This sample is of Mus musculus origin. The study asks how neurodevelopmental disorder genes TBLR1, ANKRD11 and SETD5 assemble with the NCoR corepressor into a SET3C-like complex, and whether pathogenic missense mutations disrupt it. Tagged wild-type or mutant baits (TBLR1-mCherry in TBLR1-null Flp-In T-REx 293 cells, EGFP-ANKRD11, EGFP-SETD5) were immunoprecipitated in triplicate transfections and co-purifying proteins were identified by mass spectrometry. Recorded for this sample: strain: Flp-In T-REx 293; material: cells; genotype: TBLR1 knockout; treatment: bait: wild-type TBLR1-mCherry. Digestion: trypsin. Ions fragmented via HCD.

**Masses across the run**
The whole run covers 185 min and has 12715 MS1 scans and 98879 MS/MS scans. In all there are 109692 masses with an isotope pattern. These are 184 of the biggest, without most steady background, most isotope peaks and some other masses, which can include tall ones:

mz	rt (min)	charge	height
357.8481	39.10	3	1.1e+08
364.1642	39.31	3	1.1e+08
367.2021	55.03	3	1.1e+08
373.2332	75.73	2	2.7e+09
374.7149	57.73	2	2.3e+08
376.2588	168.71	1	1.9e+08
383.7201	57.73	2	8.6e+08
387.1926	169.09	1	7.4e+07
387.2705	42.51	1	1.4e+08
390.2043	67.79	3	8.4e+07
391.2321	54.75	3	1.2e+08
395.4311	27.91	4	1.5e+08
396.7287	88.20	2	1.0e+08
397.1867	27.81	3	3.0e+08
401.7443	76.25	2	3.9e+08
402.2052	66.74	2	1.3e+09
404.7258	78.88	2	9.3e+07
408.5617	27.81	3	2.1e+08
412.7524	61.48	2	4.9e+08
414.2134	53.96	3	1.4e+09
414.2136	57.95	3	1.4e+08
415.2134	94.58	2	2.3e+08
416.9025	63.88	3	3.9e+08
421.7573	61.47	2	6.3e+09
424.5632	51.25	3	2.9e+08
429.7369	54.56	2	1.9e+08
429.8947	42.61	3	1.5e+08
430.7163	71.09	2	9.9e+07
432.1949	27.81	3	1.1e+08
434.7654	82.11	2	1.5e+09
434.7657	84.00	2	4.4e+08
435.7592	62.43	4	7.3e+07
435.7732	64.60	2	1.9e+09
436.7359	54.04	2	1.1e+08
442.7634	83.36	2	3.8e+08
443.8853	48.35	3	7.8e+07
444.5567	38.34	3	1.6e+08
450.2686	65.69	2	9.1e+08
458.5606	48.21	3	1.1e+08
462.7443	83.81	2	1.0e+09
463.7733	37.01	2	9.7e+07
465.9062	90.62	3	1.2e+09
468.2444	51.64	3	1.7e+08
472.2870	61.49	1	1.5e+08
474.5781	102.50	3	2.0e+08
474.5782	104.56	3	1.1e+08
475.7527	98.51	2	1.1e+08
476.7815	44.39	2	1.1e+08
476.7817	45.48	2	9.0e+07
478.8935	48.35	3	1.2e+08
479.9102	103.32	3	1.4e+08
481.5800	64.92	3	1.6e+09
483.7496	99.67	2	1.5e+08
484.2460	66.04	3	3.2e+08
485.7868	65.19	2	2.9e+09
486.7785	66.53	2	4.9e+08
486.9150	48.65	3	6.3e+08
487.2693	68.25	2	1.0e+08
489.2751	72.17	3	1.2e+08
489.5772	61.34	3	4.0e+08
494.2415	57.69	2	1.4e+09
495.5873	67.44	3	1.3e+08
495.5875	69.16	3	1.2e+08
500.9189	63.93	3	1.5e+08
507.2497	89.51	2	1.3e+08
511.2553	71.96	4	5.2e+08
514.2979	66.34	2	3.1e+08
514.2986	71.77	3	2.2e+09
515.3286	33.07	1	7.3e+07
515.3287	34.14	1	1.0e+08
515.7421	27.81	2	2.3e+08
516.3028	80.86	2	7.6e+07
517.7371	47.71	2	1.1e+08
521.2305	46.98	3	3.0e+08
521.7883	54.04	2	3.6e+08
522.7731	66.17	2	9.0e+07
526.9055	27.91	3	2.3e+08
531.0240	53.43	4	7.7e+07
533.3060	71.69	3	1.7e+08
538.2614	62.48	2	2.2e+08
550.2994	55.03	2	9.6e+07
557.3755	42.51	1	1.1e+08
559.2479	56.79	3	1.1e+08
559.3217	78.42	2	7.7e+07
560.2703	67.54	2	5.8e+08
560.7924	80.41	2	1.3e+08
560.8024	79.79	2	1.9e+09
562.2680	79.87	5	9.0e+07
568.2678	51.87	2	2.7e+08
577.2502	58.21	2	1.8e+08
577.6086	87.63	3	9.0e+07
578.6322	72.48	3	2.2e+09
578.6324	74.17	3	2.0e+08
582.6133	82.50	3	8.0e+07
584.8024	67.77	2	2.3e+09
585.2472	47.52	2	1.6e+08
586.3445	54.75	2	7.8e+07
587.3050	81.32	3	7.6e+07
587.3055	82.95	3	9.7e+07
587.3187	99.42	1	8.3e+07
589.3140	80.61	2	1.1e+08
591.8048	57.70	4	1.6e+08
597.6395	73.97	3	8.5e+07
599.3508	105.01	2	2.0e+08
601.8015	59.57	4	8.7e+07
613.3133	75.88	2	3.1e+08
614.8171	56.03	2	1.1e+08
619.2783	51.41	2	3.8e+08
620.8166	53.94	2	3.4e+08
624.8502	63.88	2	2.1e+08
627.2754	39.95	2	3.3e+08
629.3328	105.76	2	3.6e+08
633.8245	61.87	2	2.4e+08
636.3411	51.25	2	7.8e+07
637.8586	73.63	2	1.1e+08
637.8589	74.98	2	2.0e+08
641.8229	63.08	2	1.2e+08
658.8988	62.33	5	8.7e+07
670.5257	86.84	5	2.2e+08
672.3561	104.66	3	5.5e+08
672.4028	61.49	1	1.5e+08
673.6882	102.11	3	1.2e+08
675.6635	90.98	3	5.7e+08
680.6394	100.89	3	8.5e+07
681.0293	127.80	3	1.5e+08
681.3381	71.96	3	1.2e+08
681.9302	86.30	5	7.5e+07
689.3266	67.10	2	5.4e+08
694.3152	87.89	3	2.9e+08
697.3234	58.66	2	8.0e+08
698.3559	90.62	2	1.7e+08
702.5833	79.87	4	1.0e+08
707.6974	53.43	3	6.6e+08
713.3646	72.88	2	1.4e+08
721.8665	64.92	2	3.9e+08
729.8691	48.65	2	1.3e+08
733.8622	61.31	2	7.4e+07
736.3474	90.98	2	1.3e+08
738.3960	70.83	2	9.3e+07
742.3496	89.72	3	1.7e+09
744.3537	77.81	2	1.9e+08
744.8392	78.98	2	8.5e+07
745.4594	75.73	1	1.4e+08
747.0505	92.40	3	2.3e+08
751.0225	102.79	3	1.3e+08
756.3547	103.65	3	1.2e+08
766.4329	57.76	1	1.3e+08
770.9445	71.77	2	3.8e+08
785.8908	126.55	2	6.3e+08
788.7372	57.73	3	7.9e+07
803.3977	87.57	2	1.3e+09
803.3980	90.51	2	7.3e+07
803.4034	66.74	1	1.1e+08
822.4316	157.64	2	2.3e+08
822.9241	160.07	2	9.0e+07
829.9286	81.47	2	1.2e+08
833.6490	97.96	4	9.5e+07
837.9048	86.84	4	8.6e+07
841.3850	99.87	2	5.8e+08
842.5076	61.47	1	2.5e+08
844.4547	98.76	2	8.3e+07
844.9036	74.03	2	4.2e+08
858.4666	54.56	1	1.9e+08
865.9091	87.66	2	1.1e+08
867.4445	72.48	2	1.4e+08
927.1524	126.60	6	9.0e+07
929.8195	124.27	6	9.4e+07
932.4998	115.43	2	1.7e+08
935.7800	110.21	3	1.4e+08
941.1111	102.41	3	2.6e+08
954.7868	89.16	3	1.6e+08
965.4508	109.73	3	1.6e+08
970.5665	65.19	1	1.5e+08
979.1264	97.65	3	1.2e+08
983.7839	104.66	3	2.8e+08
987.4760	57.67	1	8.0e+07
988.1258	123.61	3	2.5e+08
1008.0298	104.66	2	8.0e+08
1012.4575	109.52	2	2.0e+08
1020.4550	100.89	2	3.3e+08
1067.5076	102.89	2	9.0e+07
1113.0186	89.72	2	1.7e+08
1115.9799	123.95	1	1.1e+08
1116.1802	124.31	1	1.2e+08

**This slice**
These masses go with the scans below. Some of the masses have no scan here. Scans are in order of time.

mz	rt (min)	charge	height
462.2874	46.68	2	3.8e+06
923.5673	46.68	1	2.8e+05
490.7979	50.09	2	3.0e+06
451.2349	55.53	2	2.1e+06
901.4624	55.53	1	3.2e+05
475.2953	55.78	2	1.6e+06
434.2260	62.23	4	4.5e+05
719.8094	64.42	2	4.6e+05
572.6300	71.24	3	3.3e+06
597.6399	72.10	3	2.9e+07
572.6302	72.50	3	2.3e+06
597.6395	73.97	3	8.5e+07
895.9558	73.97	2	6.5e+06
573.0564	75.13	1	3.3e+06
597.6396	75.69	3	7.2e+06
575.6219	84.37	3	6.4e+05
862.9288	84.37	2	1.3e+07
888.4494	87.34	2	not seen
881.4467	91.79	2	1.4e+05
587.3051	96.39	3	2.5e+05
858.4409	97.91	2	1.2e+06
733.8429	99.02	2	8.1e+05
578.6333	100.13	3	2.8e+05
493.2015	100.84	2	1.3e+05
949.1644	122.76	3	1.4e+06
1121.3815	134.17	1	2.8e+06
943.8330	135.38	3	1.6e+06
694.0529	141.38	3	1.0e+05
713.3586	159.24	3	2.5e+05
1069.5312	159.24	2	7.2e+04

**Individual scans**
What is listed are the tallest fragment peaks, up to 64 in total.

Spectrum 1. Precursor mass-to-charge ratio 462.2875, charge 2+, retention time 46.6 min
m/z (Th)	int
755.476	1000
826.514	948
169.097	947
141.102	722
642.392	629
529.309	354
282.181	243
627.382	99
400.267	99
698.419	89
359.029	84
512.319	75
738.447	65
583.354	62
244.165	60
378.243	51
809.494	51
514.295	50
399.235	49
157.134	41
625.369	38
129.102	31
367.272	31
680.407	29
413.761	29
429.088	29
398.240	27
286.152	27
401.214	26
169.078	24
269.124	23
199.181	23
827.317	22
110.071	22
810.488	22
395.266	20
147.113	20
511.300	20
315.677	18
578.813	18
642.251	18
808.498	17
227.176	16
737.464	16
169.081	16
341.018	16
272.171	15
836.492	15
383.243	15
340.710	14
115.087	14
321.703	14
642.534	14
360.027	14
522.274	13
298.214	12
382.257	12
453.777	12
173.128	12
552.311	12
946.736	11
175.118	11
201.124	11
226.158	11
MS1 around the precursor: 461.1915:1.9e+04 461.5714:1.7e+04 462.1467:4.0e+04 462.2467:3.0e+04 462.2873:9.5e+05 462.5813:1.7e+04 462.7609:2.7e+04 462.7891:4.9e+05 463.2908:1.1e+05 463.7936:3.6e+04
First choice: PALLERPK
Probability correct: 0.99
Competing matches: none in contention
Ions assigned: 129.102 (y1-H2O); 141.102 (a2); 147.113 (y1); 169.097 (b2); 199.181 (internal-LL-CO); 227.176 (internal-LL); 244.165 (y2); 282.181 (b3); 286.152 (internal-ER); 298.214 (internal-ALL); 321.703 (y5++); 340.710 (b6++); 367.272 (a4); 378.243 (y6++); 382.257 (y3-H2O); 383.243 (y3-NH3); 395.266 (b4); 399.235 (internal-LER); 400.267 (y3); 413.761 (y7++); 453.777 (precursor-NH3++); 511.300 (y4-H2O); 512.319 (internal-LLER); 529.309 (y4); 625.369 (y5-NH3); 642.392 (y5); 680.407 (b6); 737.464 (y6-H2O); 738.447 (y6-NH3); 755.476 (y6); 808.498 (y7-H2O); 809.494 (y7-NH3); 826.514 (y7)

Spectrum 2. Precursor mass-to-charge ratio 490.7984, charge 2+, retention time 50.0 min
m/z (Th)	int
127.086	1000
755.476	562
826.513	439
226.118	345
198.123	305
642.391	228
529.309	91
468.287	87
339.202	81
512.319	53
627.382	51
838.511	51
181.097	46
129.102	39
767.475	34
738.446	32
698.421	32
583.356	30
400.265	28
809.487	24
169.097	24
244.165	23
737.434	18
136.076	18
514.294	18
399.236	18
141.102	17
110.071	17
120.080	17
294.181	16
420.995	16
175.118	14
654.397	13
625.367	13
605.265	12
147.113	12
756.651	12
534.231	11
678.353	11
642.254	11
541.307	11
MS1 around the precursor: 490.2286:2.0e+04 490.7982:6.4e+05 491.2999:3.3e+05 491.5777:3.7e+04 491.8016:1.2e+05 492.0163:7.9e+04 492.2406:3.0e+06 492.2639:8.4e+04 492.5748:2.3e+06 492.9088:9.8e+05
Against scan 1, this peptide measures about 57.02 Da heavier. Shared peaks include that scan's y1, y2, y3, y4, y5, y6 and y7. Moved by the same mass: scan 1's b2 to 226.118, b3 to 339.202, b6 to 737.434.
First choice: (+57.02)-PALLERPK
Probability correct: 0.55
Competing matches: none in contention
Ions assigned: 127.086 (a1); 129.102 (y1-H2O); 147.113 (y1); 198.123 (a2); 226.118 (b2); 244.165 (y2); 339.202 (b3); 399.236 (internal-LER); 400.265 (y3); 512.319 (internal-LLER); 529.309 (y4); 625.367 (y5-NH3); 642.391 (y5); 737.434 (b6); 738.446 (y6-NH3); 755.476 (y6); 809.487 (y7-NH3); 826.513 (y7)

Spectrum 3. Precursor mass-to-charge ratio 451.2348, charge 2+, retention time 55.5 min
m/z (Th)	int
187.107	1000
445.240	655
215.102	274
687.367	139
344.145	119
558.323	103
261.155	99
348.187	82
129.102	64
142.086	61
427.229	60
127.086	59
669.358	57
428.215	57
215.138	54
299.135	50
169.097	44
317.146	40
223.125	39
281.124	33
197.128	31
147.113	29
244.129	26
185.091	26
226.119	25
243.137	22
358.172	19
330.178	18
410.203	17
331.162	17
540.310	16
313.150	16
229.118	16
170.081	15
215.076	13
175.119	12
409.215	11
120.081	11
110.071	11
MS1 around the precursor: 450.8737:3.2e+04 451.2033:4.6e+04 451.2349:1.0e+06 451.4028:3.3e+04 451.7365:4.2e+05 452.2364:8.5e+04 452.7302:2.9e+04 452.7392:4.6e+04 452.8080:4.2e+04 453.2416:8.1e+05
First choice: DVEIPSNK
Probability correct: 0.99
Competing matches: none in contention
Ions assigned: 129.102 (y1-H2O); 147.113 (y1); 185.091 (internal-PS); 187.107 (a2); 215.102 (b2); 223.125 (y4++); 229.118 (internal-VE); 244.129 (y2-NH3); 261.155 (y2); 281.124 (internal-PSN-H2O); 299.135 (internal-PSN); 330.178 (y3-H2O); 331.162 (y3-NH3); 344.145 (b3); 348.187 (y3); 427.229 (y4-H2O); 428.215 (y4-NH3); 445.240 (y4); 540.310 (y5-H2O); 558.323 (y5); 669.358 (y6-H2O); 687.367 (y6)

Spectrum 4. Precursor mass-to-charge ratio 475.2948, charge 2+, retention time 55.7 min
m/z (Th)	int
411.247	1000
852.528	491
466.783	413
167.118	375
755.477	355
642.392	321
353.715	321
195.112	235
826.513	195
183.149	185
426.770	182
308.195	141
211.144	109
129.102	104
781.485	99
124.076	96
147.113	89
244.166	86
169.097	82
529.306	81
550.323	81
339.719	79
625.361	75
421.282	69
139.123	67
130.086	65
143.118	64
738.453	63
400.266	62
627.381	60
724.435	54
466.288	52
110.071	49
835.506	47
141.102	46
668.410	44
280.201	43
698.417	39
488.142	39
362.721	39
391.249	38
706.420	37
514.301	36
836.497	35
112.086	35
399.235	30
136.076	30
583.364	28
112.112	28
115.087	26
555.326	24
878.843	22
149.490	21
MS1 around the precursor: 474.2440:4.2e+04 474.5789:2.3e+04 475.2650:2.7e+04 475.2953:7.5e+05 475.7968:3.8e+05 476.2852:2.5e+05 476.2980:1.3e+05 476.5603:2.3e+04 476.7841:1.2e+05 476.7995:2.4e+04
First choice: unknown

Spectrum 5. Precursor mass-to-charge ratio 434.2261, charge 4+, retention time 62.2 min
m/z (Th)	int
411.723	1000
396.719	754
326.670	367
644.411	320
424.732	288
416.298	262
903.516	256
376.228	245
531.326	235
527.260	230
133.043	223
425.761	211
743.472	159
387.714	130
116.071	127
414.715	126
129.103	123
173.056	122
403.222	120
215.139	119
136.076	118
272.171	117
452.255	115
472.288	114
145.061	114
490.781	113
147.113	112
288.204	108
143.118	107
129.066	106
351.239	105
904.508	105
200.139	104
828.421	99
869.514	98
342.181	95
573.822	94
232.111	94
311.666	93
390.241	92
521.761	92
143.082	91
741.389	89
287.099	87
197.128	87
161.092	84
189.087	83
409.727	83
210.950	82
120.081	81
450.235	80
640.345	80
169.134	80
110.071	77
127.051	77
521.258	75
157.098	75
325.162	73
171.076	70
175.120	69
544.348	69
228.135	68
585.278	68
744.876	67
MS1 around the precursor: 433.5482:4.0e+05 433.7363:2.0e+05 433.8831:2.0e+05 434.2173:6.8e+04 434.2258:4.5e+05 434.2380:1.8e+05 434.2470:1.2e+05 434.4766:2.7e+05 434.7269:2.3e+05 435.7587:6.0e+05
First choice: VGASASDGSVC(+57.02)VLDLRK
Probability correct: 0.99
Competing matches: none in contention
Ions assigned: 129.103 (a2); 133.043 (Imm-C(cam)); 147.113 (y1); 157.098 (b2); 200.139 (a3); 228.135 (b3); 416.298 (y3); 450.235 (y12+++); 452.255 (y7++); 531.326 (y4); 573.822 (y10++); 644.411 (y5); 744.876 (y14-H2O++); 903.516 (y7)

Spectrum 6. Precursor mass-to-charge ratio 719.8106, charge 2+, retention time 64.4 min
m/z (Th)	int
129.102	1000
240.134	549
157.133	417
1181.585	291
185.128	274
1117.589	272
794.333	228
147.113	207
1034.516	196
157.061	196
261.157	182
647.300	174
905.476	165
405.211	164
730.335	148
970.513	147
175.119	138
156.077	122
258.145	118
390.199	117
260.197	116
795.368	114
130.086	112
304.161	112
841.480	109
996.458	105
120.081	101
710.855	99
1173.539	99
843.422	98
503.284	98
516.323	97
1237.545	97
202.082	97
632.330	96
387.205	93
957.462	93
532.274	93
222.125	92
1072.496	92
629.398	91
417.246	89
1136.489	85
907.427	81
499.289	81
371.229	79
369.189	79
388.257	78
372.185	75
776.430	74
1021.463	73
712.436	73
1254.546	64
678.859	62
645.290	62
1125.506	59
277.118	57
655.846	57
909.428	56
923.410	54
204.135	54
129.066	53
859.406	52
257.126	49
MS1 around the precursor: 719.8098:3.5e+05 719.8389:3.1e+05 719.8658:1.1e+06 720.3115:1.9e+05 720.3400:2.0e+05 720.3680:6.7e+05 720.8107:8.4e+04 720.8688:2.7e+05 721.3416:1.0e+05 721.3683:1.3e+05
First choice: (+57.02)-GSTDNLM(+15.99)DDIER
Probability correct: 0.70
Competing matches: none in contention
Ions assigned: 175.119 (y1); 202.082 (b2); 304.161 (y2); 417.246 (y3); 532.274 (y4); 645.290 (b6); 647.300 (y5); 730.335 (y6-CH4SO); 794.333 (y6); 843.422 (y7-CH4SO); 907.427 (y7); 957.462 (y8-CH4SO); 1021.463 (y8); 1072.496 (y9-CH4SO); 1136.489 (y9); 1173.539 (y10-CH4SO); 1237.545 (y10)

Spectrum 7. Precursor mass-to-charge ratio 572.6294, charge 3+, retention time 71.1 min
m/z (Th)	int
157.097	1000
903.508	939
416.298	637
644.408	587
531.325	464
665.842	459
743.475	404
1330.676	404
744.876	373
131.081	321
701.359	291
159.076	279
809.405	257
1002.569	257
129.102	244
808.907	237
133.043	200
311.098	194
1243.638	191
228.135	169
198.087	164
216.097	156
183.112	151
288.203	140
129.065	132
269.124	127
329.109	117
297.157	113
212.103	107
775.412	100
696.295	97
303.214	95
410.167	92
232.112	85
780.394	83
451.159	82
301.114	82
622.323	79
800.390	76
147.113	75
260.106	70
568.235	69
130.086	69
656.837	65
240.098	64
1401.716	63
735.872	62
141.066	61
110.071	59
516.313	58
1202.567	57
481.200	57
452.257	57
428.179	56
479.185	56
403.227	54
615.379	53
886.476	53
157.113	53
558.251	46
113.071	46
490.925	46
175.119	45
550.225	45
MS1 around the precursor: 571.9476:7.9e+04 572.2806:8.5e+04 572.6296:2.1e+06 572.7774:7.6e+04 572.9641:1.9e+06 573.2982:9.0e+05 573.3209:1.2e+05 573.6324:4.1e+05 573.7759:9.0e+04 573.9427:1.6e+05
Compared with scan 5, the neutral mass is about 18.01 Da lighter. Recurring here: that scan's b2, b3, y1, y3, y4, y5, y7 and y7++.
First choice: VGASASD(-18.01)GSVC(+57.02)VLDLRK
Probability correct: 0.55
Competing matches: VGASASDGS(-18.01)VC(+57.02)VLDLRK - 0.30
The fragments leave the site open.
Ions assigned under the best match: 129.065 (internal-GA); 129.102 (a2); 130.086 (y1-NH3); 131.081 (internal-AS-CO); 133.043 (Imm-C(cam)); 141.066 (internal-AS-H2O); 147.113 (y1); 157.097 (b2); 159.076 (internal-AS); 198.087 (internal-GAS-H2O); 216.097 (internal-GAS); 228.135 (b3); 232.112 (internal-VC(+57.02)-CO); 260.106 (internal-VC(+57.02)); 297.157 (b4-H2O); 303.214 (y2); 329.109 (internal-SD(-18.01)GS); 416.298 (y3); 452.257 (y7++); 531.325 (y4); 622.323 (y11++); 644.408 (y5); 656.837 (y12-H2O++); 665.842 (y12++); 696.295 (b9-H2O); 701.359 (y13++); 735.872 (y14-H2O++); 743.475 (y6); 744.876 (y14++); 780.394 (y15++); 800.390 (y16-NH3++); 808.907 (y16++); 809.405 (y16++ isotope); 886.476 (y7-NH3); 903.508 (y7); 1002.569 (y8); 1243.638 (y11); 1330.676 (y12); 1401.716 (y13)

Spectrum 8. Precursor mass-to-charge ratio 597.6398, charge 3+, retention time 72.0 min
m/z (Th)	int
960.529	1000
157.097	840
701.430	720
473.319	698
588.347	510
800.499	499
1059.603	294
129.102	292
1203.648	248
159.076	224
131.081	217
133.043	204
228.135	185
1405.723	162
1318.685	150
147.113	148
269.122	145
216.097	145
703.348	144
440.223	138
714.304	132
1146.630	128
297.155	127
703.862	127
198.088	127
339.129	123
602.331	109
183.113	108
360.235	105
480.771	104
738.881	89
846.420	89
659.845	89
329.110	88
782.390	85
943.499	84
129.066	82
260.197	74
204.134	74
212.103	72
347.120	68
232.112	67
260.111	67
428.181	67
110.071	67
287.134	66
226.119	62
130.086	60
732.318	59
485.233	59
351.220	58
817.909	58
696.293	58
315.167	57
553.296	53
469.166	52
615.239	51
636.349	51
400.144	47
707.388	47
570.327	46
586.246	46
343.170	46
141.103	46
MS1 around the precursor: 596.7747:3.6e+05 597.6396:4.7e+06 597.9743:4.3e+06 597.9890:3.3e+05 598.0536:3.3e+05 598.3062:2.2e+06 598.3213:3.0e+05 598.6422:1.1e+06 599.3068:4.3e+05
First choice: no confident match

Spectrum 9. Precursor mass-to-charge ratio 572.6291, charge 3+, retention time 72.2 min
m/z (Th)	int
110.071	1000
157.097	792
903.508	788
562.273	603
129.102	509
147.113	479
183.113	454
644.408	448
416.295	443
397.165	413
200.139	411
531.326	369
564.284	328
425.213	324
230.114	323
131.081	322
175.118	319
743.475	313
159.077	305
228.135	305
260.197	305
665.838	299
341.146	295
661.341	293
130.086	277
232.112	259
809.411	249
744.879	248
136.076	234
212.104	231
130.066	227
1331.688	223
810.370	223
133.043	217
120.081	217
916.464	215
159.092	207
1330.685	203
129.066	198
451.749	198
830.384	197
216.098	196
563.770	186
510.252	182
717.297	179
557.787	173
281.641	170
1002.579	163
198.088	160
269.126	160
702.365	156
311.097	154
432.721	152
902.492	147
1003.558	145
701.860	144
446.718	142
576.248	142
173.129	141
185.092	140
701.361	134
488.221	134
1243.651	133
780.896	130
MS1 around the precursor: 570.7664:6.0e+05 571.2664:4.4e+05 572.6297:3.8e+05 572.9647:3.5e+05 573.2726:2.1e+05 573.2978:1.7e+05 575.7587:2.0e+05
Against scan 5, this peptide measures about 18.01 Da lighter. Recurring here: scan 5's b2, b3, y1, y3, y4, y5 and y7.
First choice: VGASASD(-18.01)GSVC(+57.02)VLDLRK
Probability correct: 0.55
Competing matches: VGASASDGS(-18.01)VC(+57.02)VLDLRK - 0.30
The fragments leave the site open.
Ions assigned under the best match: 129.102 (a2); 130.086 (y1-NH3); 133.043 (Imm-C(cam)); 147.113 (y1); 157.097 (b2); 198.088 (internal-GAS-H2O); 200.139 (a3); 212.104 (internal-ASA-H2O); 216.098 (internal-GAS); 228.135 (b3); 230.114 (internal-ASA); 341.146 (internal-D(-18.01)GSV); 416.295 (y3); 488.221 (internal-C(+57.02)VLD); 531.326 (y4); 644.408 (y5); 665.838 (y12++); 701.361 (y13++); 701.860 (y13++ isotope); 702.365 (y13++ 2nd isotope); 743.475 (y6); 744.879 (y14++); 903.508 (y7); 1002.579 (y8); 1243.651 (y11); 1330.685 (y12); 1331.688 (y12 isotope)

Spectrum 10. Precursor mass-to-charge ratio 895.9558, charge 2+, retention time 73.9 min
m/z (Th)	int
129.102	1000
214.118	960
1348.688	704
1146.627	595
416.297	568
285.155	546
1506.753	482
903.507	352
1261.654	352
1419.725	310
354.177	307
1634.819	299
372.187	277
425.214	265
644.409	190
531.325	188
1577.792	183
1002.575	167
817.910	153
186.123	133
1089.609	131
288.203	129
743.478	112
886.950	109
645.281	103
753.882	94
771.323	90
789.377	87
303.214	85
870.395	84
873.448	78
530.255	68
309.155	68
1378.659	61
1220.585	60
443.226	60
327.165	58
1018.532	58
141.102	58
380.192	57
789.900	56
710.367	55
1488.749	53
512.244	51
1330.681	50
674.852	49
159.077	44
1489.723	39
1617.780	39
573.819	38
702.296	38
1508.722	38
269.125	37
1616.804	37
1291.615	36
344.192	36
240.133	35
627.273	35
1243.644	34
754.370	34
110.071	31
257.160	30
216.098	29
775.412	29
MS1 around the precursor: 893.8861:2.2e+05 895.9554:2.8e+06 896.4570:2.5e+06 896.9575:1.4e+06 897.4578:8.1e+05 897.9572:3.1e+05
Against scan 5, this peptide measures about 57.02 Da heavier. Recurring here: that scan's y3, y4, y5, y7 and y10++. Moved by the same mass: scan 5's b2 to 214.118, b3 to 285.155.
First choice: (+57.02)-VGASASDGSVC(+57.02)VLDLRK
Probability correct: 0.85
Competing matches: none in contention
Ions assigned: 129.102 (a1); 159.077 (internal-AS); 186.123 (a2); 214.118 (b2); 216.098 (internal-GAS); 257.160 (a3); 285.155 (b3); 303.214 (y2); 344.192 (a4); 354.177 (b4-H2O); 372.187 (b4); 416.297 (y3); 425.214 (b5-H2O); 443.226 (b5); 512.244 (b6-H2O); 530.255 (b6); 531.325 (y4); 573.819 (y10++); 627.273 (b7-H2O); 644.409 (y5); 645.281 (b7); 674.852 (y12++); 710.367 (y13++); 743.478 (y6); 753.882 (y14++); 771.323 (b9-H2O); 817.910 (y16++); 870.395 (b10-H2O); 886.950 (precursor-H2O++); 903.507 (y7); 1002.575 (y8); 1089.609 (y9); 1146.627 (y10); 1243.644 (y11-H2O); 1261.654 (y11); 1330.681 (y12-H2O); 1348.688 (y12); 1419.725 (y13); 1488.749 (y14-H2O); 1489.723 (y14-NH3); 1506.753 (y14); 1577.792 (y15); 1616.804 (y16-H2O); 1617.780 (y16-NH3); 1634.819 (y16)

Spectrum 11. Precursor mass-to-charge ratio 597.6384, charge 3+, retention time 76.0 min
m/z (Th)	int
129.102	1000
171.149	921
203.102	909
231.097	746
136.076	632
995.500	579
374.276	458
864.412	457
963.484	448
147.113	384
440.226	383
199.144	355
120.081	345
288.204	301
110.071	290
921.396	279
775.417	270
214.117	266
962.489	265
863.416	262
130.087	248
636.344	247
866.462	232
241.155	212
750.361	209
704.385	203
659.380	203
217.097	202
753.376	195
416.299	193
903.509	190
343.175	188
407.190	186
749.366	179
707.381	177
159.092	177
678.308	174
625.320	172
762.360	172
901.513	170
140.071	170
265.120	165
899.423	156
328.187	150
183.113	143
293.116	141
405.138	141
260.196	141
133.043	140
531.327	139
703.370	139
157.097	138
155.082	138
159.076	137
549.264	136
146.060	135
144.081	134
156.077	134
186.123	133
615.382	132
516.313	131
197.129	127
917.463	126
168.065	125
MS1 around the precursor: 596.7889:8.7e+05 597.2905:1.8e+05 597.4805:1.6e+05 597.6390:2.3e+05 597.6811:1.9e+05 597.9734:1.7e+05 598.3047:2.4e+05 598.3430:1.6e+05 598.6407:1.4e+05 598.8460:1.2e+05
First choice: (+57.02)-VGASASDGSVC(+57.02)VLDLRK
Probability correct: 0.30
Competing matches: none in contention
Ions assigned: 129.102 (a1); 130.087 (y1-NH3); 133.043 (Imm-C(cam)); 147.113 (y1); 157.097 (b1); 186.123 (a2); 214.117 (b2); 416.299 (y3); 531.327 (y4); 903.509 (y7)

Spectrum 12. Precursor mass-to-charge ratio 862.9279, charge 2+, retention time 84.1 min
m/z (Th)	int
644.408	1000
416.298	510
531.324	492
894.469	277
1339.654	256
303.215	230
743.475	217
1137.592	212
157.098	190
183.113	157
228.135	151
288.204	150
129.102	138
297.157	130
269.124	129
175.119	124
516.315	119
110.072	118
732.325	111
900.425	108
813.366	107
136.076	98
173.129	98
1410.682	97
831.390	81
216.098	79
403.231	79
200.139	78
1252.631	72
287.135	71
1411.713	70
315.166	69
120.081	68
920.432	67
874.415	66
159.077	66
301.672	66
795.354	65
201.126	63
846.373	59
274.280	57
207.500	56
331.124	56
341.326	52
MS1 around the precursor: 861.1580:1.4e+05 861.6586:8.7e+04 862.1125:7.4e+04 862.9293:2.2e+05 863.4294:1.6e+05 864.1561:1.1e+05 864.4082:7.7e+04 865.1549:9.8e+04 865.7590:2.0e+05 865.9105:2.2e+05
Compared with scan 5, this peptide measures about 9.03 Da lighter. Recurring here: that scan's b2, b3, y3, y4 and y5. Shifted by that mass: scan 5's y7 to 894.469.
First choice: VGASASDGSVC(+47.98)VLDLRK
Probability correct: 0.90
Competing matches: none in contention
Ions assigned: 129.102 (a2); 157.098 (b2); 159.077 (internal-AS); 200.139 (a3); 216.098 (internal-GAS); 228.135 (b3); 287.135 (internal-GASA); 297.157 (b4-H2O); 303.215 (y2); 315.166 (b4); 331.124 (internal-ASDG); 416.298 (y3); 531.324 (y4); 644.408 (y5); 732.325 (b9); 743.475 (y6); 813.366 (b10-H2O); 831.390 (b10); 894.469 (y7); 1137.592 (y10); 1252.631 (y11); 1339.654 (y12); 1410.682 (y13)

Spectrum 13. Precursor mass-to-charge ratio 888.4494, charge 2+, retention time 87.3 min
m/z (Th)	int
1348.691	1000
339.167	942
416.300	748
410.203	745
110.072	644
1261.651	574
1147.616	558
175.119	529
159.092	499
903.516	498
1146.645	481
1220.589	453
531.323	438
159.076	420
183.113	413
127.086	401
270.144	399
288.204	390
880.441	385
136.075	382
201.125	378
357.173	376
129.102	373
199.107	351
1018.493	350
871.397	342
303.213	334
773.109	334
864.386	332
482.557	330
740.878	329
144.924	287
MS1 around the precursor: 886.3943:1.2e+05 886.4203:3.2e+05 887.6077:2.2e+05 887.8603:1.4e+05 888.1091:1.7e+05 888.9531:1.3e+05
Compared with scan 10, the neutral mass is about 15.01 Da lighter. The peaks in common include scan 10's y2, y3, y4, y7, y10, y11 and y12. Shifted by that mass: scan 10's b2 to 199.107, b3 to 270.144, b4 to 357.173.
First choice: (+42.01)-VGASASDGSVC(+57.02)VLDLRK
Probability correct: 0.90
Competing matches: none in contention
Ions assigned: 129.102 (y1-H2O); 159.076 (internal-AS); 199.107 (b2); 270.144 (b3); 303.213 (y2); 339.167 (b4-H2O); 357.173 (b4); 410.203 (b5-H2O); 416.300 (y3); 531.323 (y4); 903.516 (y7); 1146.645 (y10); 1261.651 (y11); 1348.691 (y12)

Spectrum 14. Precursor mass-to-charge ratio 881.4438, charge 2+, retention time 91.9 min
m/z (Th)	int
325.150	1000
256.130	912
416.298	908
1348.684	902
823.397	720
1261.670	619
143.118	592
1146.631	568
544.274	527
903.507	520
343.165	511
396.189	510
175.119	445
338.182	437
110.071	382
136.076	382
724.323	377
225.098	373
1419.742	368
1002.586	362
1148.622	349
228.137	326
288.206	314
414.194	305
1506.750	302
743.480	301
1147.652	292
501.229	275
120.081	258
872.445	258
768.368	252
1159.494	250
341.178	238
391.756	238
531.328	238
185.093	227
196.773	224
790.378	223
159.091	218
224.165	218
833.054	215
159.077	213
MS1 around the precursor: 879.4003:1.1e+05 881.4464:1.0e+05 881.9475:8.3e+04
Compared with scan 5, the neutral mass is about 28.00 Da heavier. Shared peaks include that scan's y3, y4 and y7. Moved by the same mass: that scan's b2 to 185.093, b3 to 256.130.
First choice: (+27.99)-VGASASDGSVC(+57.02)VLDLRK
Probability correct: 0.90
Competing matches: none in contention
Ions assigned: 159.077 (internal-AS); 185.093 (b2); 228.137 (a3); 256.130 (b3); 325.150 (b4-H2O); 343.165 (b4); 396.189 (b5-H2O); 414.194 (b5); 416.298 (y3); 501.229 (b6); 531.328 (y4); 743.480 (y6); 872.445 (precursor-H2O++); 903.507 (y7); 1002.586 (y8); 1146.631 (y10); 1261.670 (y11); 1348.684 (y12); 1419.742 (y13); 1506.750 (y14)

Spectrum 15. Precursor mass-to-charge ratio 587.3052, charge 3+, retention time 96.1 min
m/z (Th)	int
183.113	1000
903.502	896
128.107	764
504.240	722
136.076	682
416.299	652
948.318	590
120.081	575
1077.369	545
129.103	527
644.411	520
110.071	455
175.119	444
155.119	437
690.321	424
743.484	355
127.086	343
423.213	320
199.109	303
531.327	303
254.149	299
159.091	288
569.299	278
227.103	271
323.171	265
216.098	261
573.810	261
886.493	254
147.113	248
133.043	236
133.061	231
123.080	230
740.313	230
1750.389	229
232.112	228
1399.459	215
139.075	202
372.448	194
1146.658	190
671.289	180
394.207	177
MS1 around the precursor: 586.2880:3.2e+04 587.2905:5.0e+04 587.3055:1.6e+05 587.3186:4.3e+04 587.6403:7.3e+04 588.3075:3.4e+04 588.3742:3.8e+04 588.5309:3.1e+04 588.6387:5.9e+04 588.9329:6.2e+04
Compared with scan 5, the neutral mass is about 26.02 Da heavier. The peaks in common include scan 5's y1, y3, y4, y5, y7 and y10++. Shifted by that mass: that scan's b2 to 183.113, b3 to 254.149.
First choice: (+26.02)-VGASASDGSVC(+57.02)VLDLRK
Probability correct: 0.85
Competing matches: none in contention
Ions assigned: 129.103 (y1-H2O); 133.043 (Imm-C(cam)); 147.113 (y1); 155.119 (a2); 183.113 (b2); 216.098 (internal-GAS); 254.149 (b3); 323.171 (b4-H2O); 394.207 (b5-H2O); 416.299 (y3); 531.327 (y4); 573.810 (y10++); 644.411 (y5); 671.289 (b8); 740.313 (b9-H2O); 743.484 (y6); 886.493 (y7-NH3); 903.502 (y7)

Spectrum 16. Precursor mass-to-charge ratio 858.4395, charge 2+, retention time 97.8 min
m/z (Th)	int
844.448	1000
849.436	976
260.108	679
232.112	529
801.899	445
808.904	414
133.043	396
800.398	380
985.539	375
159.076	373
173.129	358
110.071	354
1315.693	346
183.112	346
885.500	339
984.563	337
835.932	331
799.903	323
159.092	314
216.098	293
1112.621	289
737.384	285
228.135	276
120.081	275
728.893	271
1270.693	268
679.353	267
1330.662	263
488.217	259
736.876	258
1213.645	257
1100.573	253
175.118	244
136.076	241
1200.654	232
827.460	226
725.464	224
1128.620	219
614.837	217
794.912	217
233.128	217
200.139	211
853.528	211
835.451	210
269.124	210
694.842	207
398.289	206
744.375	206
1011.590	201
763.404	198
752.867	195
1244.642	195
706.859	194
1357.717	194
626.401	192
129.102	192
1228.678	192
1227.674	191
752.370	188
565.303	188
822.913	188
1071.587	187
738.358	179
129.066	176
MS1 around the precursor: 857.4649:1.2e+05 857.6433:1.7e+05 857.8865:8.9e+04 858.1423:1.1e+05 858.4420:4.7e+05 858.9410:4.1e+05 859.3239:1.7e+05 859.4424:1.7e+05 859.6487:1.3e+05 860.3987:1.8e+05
First choice: unidentified

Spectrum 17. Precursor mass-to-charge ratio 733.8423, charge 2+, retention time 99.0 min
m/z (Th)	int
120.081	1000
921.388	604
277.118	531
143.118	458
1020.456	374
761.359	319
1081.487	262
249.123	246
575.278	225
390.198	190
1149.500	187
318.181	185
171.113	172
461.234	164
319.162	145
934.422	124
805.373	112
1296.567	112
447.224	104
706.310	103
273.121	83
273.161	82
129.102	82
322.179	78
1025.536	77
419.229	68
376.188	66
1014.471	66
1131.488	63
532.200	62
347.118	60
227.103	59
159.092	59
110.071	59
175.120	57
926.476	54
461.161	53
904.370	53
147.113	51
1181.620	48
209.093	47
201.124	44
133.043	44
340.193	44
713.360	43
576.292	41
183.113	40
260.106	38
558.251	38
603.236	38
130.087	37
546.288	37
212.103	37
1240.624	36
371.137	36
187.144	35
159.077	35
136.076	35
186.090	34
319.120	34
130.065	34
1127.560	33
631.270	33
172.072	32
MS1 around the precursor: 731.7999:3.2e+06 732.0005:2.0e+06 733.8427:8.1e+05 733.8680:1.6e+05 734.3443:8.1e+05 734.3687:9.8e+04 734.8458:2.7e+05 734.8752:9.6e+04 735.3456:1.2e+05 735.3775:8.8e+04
First choice: GIFEVC(+57.02)WNAAGDK
Probability correct: 0.99
Competing matches: none in contention
Ions assigned: 120.081 (Imm-F); 129.102 (y1-H2O); 130.087 (y1-NH3); 133.043 (Imm-C(cam)); 143.118 (a2); 147.113 (y1); 159.092 (Imm-W); 171.113 (b2); 249.123 (internal-FE-CO); 260.106 (internal-VC(+57.02)); 277.118 (internal-FE); 318.181 (b3); 319.120 (internal-C(+57.02)W-CO); 319.162 (y3); 347.118 (internal-C(+57.02)W); 376.188 (internal-FEV); 390.198 (y4); 419.229 (a4); 447.224 (b4); 461.161 (internal-C(+57.02)WN); 461.234 (y5); 532.200 (internal-C(+57.02)WNA); 546.288 (b5); 558.251 (y6-NH3); 575.278 (y6); 761.359 (y7); 904.370 (y8-NH3); 921.388 (y8); 1020.456 (y9); 1131.488 (b10-NH3); 1149.500 (y10); 1296.567 (y11)

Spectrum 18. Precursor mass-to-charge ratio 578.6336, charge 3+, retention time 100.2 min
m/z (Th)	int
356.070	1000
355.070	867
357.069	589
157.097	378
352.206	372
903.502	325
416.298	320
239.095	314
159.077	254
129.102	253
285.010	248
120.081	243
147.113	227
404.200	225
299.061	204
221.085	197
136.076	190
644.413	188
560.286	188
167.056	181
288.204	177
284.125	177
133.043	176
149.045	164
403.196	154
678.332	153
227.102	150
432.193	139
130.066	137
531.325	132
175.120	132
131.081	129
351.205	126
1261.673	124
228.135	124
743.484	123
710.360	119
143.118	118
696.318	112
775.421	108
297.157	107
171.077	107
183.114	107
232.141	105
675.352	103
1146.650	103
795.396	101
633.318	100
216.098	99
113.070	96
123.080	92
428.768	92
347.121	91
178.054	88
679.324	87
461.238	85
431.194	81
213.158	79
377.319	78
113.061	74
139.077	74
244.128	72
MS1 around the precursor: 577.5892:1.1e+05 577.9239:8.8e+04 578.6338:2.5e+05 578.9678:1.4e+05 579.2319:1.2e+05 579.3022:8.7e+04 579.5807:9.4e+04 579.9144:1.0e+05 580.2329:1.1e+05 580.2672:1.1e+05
Same neutral mass as scan 5, at another charge, but 38 min later. Shared peaks include that scan's b2, b3, y1, y3, y4, y5 and y7.
First choice: VGASASDGSVC(+57.02)VLDLRK
Probability correct: 0.99
Competing matches: none in contention
Ions assigned: 129.102 (a2); 133.043 (Imm-C(cam)); 147.113 (y1); 157.097 (b2); 216.098 (internal-GAS); 228.135 (b3); 244.128 (internal-GSV); 297.157 (b4-H2O); 347.121 (internal-SDGS); 416.298 (y3); 531.325 (y4); 644.413 (y5); 710.360 (y13++); 743.484 (y6); 903.502 (y7); 1146.650 (y10); 1261.673 (y11)

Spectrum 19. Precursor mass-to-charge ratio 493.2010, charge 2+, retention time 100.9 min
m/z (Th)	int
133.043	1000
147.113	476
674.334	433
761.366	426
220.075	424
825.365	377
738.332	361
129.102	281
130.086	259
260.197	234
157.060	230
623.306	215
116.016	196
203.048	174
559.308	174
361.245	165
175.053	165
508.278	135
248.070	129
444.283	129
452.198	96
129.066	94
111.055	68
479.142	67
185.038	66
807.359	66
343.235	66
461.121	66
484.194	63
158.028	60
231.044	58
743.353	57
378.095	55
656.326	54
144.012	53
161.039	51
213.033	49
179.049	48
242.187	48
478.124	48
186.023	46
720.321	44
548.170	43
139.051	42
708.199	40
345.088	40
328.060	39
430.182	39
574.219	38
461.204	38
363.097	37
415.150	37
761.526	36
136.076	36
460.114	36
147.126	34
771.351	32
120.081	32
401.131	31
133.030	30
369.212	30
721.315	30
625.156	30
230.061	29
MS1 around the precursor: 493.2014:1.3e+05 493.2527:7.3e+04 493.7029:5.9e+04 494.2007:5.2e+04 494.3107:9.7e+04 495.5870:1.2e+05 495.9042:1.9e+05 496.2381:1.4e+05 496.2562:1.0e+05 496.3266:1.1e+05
First choice: C(+57.02)SDDM(+15.99)TLK
Probability correct: 0.99
Competing matches: none in contention
Ions assigned: 129.102 (y1-H2O); 130.086 (y1-NH3); 133.043 (a1); 147.113 (y1); 220.075 (a2); 230.061 (b2-H2O); 242.187 (y2-H2O); 248.070 (b2); 260.197 (y2); 343.235 (y3-H2O); 345.088 (b3-H2O); 361.245 (y3); 363.097 (b3); 378.095 (internal-DDM(+15.99)); 444.283 (y4-CH4SO); 460.114 (b4-H2O); 461.204 (precursor-CH4SO++); 478.124 (b4); 479.142 (internal-DDM(+15.99)T); 484.194 (precursor-H2O++); 508.278 (y4); 559.308 (y5-CH4SO); 623.306 (y5); 625.156 (b5); 674.334 (y6-CH4SO); 708.199 (b6-H2O); 720.321 (y6-H2O); 738.332 (y6); 761.366 (y7-CH4SO); 807.359 (y7-H2O); 825.365 (y7)

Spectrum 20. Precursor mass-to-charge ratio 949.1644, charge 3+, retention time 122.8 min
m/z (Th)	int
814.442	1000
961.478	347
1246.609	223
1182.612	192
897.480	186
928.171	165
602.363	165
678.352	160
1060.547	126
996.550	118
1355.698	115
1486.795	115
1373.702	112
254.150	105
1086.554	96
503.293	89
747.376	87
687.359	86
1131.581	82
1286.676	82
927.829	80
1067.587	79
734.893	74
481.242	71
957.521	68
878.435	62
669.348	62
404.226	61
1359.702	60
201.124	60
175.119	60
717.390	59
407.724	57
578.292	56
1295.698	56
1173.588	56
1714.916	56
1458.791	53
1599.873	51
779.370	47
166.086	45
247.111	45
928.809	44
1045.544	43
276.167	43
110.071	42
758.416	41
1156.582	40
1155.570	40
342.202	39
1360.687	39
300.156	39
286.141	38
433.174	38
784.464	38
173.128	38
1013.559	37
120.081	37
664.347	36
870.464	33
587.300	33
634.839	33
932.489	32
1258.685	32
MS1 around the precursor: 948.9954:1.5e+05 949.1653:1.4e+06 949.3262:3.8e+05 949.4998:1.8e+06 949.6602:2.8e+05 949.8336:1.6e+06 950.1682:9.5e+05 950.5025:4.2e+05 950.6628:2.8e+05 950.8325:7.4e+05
First choice: GTLFDGRPIESLSLIDAVM(+15.99)PDVVQTR
Probability correct: 0.99
Competing matches: none in contention
Ions assigned: 120.081 (Imm-F); 173.128 (internal-SL-CO); 175.119 (y1); 201.124 (internal-SL); 247.111 (internal-VM(+15.99)); 254.150 (b3-H2O); 276.167 (y2); 286.141 (internal-DAV); 300.156 (internal-IDA); 342.202 (internal-LID); 404.226 (y3); 407.724 (y7++); 433.174 (internal-DAVM(+15.99)); 481.242 (y8++); 503.293 (y4); 578.292 (b11-H2O++); 587.300 (b11++); 602.363 (y5); 634.839 (b12-H2O++); 678.352 (b13-H2O++); 687.359 (b13++); 717.390 (y6); 734.893 (b14-H2O++); 747.376 (b7); 814.442 (y7); 897.480 (y8-CH4SO); 927.829 (precursor-CH4SO+++); 928.171 (precursor-CH4SO+++ isotope); 957.521 (b9); 961.478 (y8); 996.550 (y9-CH4SO); 1060.547 (y9); 1067.587 (y10-CH4SO); 1086.554 (b10); 1131.581 (y10); 1155.570 (b11-H2O); 1156.582 (b11-H2O isotope); 1173.588 (b11); 1182.612 (y11-CH4SO); 1246.609 (y11); 1258.685 (a12); 1286.676 (b12); 1295.698 (y12-CH4SO); 1355.698 (b13-H2O); 1359.702 (y12); 1373.702 (b13); 1458.791 (a14); 1486.795 (b14); 1599.873 (b15); 1714.916 (b16)

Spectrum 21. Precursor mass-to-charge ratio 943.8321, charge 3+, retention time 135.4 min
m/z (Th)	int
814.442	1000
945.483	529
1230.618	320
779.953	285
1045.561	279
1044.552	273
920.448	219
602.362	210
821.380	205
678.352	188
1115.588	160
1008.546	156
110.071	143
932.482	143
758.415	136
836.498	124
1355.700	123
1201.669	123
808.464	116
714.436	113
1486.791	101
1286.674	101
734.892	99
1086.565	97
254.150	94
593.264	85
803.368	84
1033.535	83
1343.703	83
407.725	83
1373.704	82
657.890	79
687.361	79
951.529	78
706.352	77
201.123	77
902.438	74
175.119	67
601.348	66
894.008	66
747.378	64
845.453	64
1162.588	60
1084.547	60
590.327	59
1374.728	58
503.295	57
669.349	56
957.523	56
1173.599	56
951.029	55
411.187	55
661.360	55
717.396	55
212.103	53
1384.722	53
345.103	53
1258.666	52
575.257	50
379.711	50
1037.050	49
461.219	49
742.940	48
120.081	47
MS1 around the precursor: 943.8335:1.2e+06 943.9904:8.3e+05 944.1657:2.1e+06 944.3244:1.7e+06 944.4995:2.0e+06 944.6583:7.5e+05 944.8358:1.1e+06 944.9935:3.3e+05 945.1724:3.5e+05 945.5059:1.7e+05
Compared with scan 20, the neutral mass is about 16.00 Da lighter. Recurring here: that scan's b13++, b14, y1, y4, y5, y6, y7 and y7++. Shifted by that mass: scan 20's y8 to 945.483, y9 to 1044.552, y10 to 1115.588, y11 to 1230.618, y12 to 1343.703.
First choice: GTLFDGRPIESLSLIDAVMPDVVQTR
Probability correct: 0.99
Competing matches: none in contention
Ions assigned: 120.081 (Imm-F); 175.119 (y1); 201.123 (internal-SL); 254.150 (b3-H2O); 407.725 (y7++); 503.295 (y4); 602.362 (y5); 678.352 (b13-H2O++); 687.361 (b13++); 717.396 (y6); 734.892 (b14-H2O++); 747.378 (b7); 814.442 (y7); 945.483 (y8); 957.523 (b9); 1044.552 (y9); 1045.561 (y9 isotope); 1086.565 (b10); 1115.588 (y10); 1173.599 (b11); 1230.618 (y11); 1286.674 (b12); 1343.703 (y12); 1355.700 (b13-H2O); 1373.704 (b13); 1486.791 (b14)

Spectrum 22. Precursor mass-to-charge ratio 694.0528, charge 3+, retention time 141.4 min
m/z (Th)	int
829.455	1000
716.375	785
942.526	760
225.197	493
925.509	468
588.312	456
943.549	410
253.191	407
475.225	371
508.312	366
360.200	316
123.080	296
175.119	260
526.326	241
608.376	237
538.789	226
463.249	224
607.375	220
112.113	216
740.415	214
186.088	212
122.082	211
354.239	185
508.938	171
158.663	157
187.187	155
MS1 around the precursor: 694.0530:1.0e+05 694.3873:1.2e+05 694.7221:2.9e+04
First choice: (+26.02)-ILTATVDNANVLLQIDNAR
Probability correct: 0.85
Competing matches: none in contention
Ions assigned: 112.113 (a1); 175.119 (y1); 186.088 (internal-NA); 225.197 (a2); 253.191 (b2); 354.239 (b3); 360.200 (y3); 475.225 (y4); 508.312 (b5-H2O); 526.326 (b5); 588.312 (y5); 607.375 (b6-H2O); 716.375 (y6); 740.415 (b7); 829.455 (y7); 925.509 (b9); 942.526 (y8)

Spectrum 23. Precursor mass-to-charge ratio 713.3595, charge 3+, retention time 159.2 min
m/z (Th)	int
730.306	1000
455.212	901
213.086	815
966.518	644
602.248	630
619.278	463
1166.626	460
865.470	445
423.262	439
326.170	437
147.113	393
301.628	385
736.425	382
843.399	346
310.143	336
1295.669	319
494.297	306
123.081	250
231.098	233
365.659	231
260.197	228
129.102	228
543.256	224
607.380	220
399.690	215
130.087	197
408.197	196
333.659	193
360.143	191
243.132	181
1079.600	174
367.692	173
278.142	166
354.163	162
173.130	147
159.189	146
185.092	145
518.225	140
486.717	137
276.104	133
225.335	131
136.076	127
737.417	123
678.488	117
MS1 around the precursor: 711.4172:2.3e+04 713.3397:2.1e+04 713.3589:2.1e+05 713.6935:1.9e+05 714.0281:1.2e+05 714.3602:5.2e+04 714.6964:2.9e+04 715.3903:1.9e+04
First choice: (+26.02)-ADLEM(+15.99)QIESLTEELAYLK
Probability correct: 0.90
Competing matches: none in contention
Ions assigned: 129.102 (y1-H2O); 130.087 (y1-NH3); 136.076 (Imm-Y); 147.113 (y1); 185.092 (a2); 213.086 (b2); 231.098 (internal-TE); 243.132 (internal-LE); 260.197 (y2); 326.170 (b3); 360.143 (internal-TEE); 423.262 (y3); 455.212 (b4); 494.297 (y4); 518.225 (internal-LEM(+15.99)Q); 602.248 (b5); 607.380 (y5); 730.306 (b6); 736.425 (y6); 843.399 (b7); 865.470 (y7); 966.518 (y8); 1079.600 (y9); 1166.626 (y10); 1295.669 (y11)

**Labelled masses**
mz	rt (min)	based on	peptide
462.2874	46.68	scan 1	PALLERPK
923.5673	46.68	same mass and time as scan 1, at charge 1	PALLERPK
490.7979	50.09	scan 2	(+57.02)-PALLERPK (uncertain)
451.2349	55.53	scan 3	DVEIPSNK
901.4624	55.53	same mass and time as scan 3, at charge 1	DVEIPSNK
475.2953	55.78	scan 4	unassigned
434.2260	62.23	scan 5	VGASASDGSVC(+57.02)VLDLRK
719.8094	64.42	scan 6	(+57.02)-GSTDNLM(+15.99)DDIER (uncertain)
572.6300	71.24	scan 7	VGASASD(-18.01)GSVC(+57.02)VLDLRK (site uncertain)
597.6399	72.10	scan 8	unassigned
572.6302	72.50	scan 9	VGASASD(-18.01)GSVC(+57.02)VLDLRK (site uncertain)
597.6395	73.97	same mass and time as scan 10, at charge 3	(+57.02)-VGASASDGSVC(+57.02)VLDLRK
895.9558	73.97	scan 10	(+57.02)-VGASASDGSVC(+57.02)VLDLRK
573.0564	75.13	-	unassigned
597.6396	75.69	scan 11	(+57.02)-VGASASDGSVC(+57.02)VLDLRK (only a guess)
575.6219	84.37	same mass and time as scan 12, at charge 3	VGASASDGSVC(+47.98)VLDLRK
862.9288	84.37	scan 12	VGASASDGSVC(+47.98)VLDLRK
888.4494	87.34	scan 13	(+42.01)-VGASASDGSVC(+57.02)VLDLRK
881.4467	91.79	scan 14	(+27.99)-VGASASDGSVC(+57.02)VLDLRK
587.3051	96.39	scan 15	(+26.02)-VGASASDGSVC(+57.02)VLDLRK
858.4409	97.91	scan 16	unassigned
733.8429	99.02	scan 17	GIFEVC(+57.02)WNAAGDK
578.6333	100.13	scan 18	VGASASDGSVC(+57.02)VLDLRK
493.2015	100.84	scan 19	C(+57.02)SDDM(+15.99)TLK
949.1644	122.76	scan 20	GTLFDGRPIESLSLIDAVM(+15.99)PDVVQTR
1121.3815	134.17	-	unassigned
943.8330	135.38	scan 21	GTLFDGRPIESLSLIDAVMPDVVQTR
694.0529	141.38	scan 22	(+26.02)-ILTATVDNANVLLQIDNAR
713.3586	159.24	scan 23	(+26.02)-ADLEM(+15.99)QIESLTEELAYLK
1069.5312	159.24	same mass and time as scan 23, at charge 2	(+26.02)-ADLEM(+15.99)QIESLTEELAYLK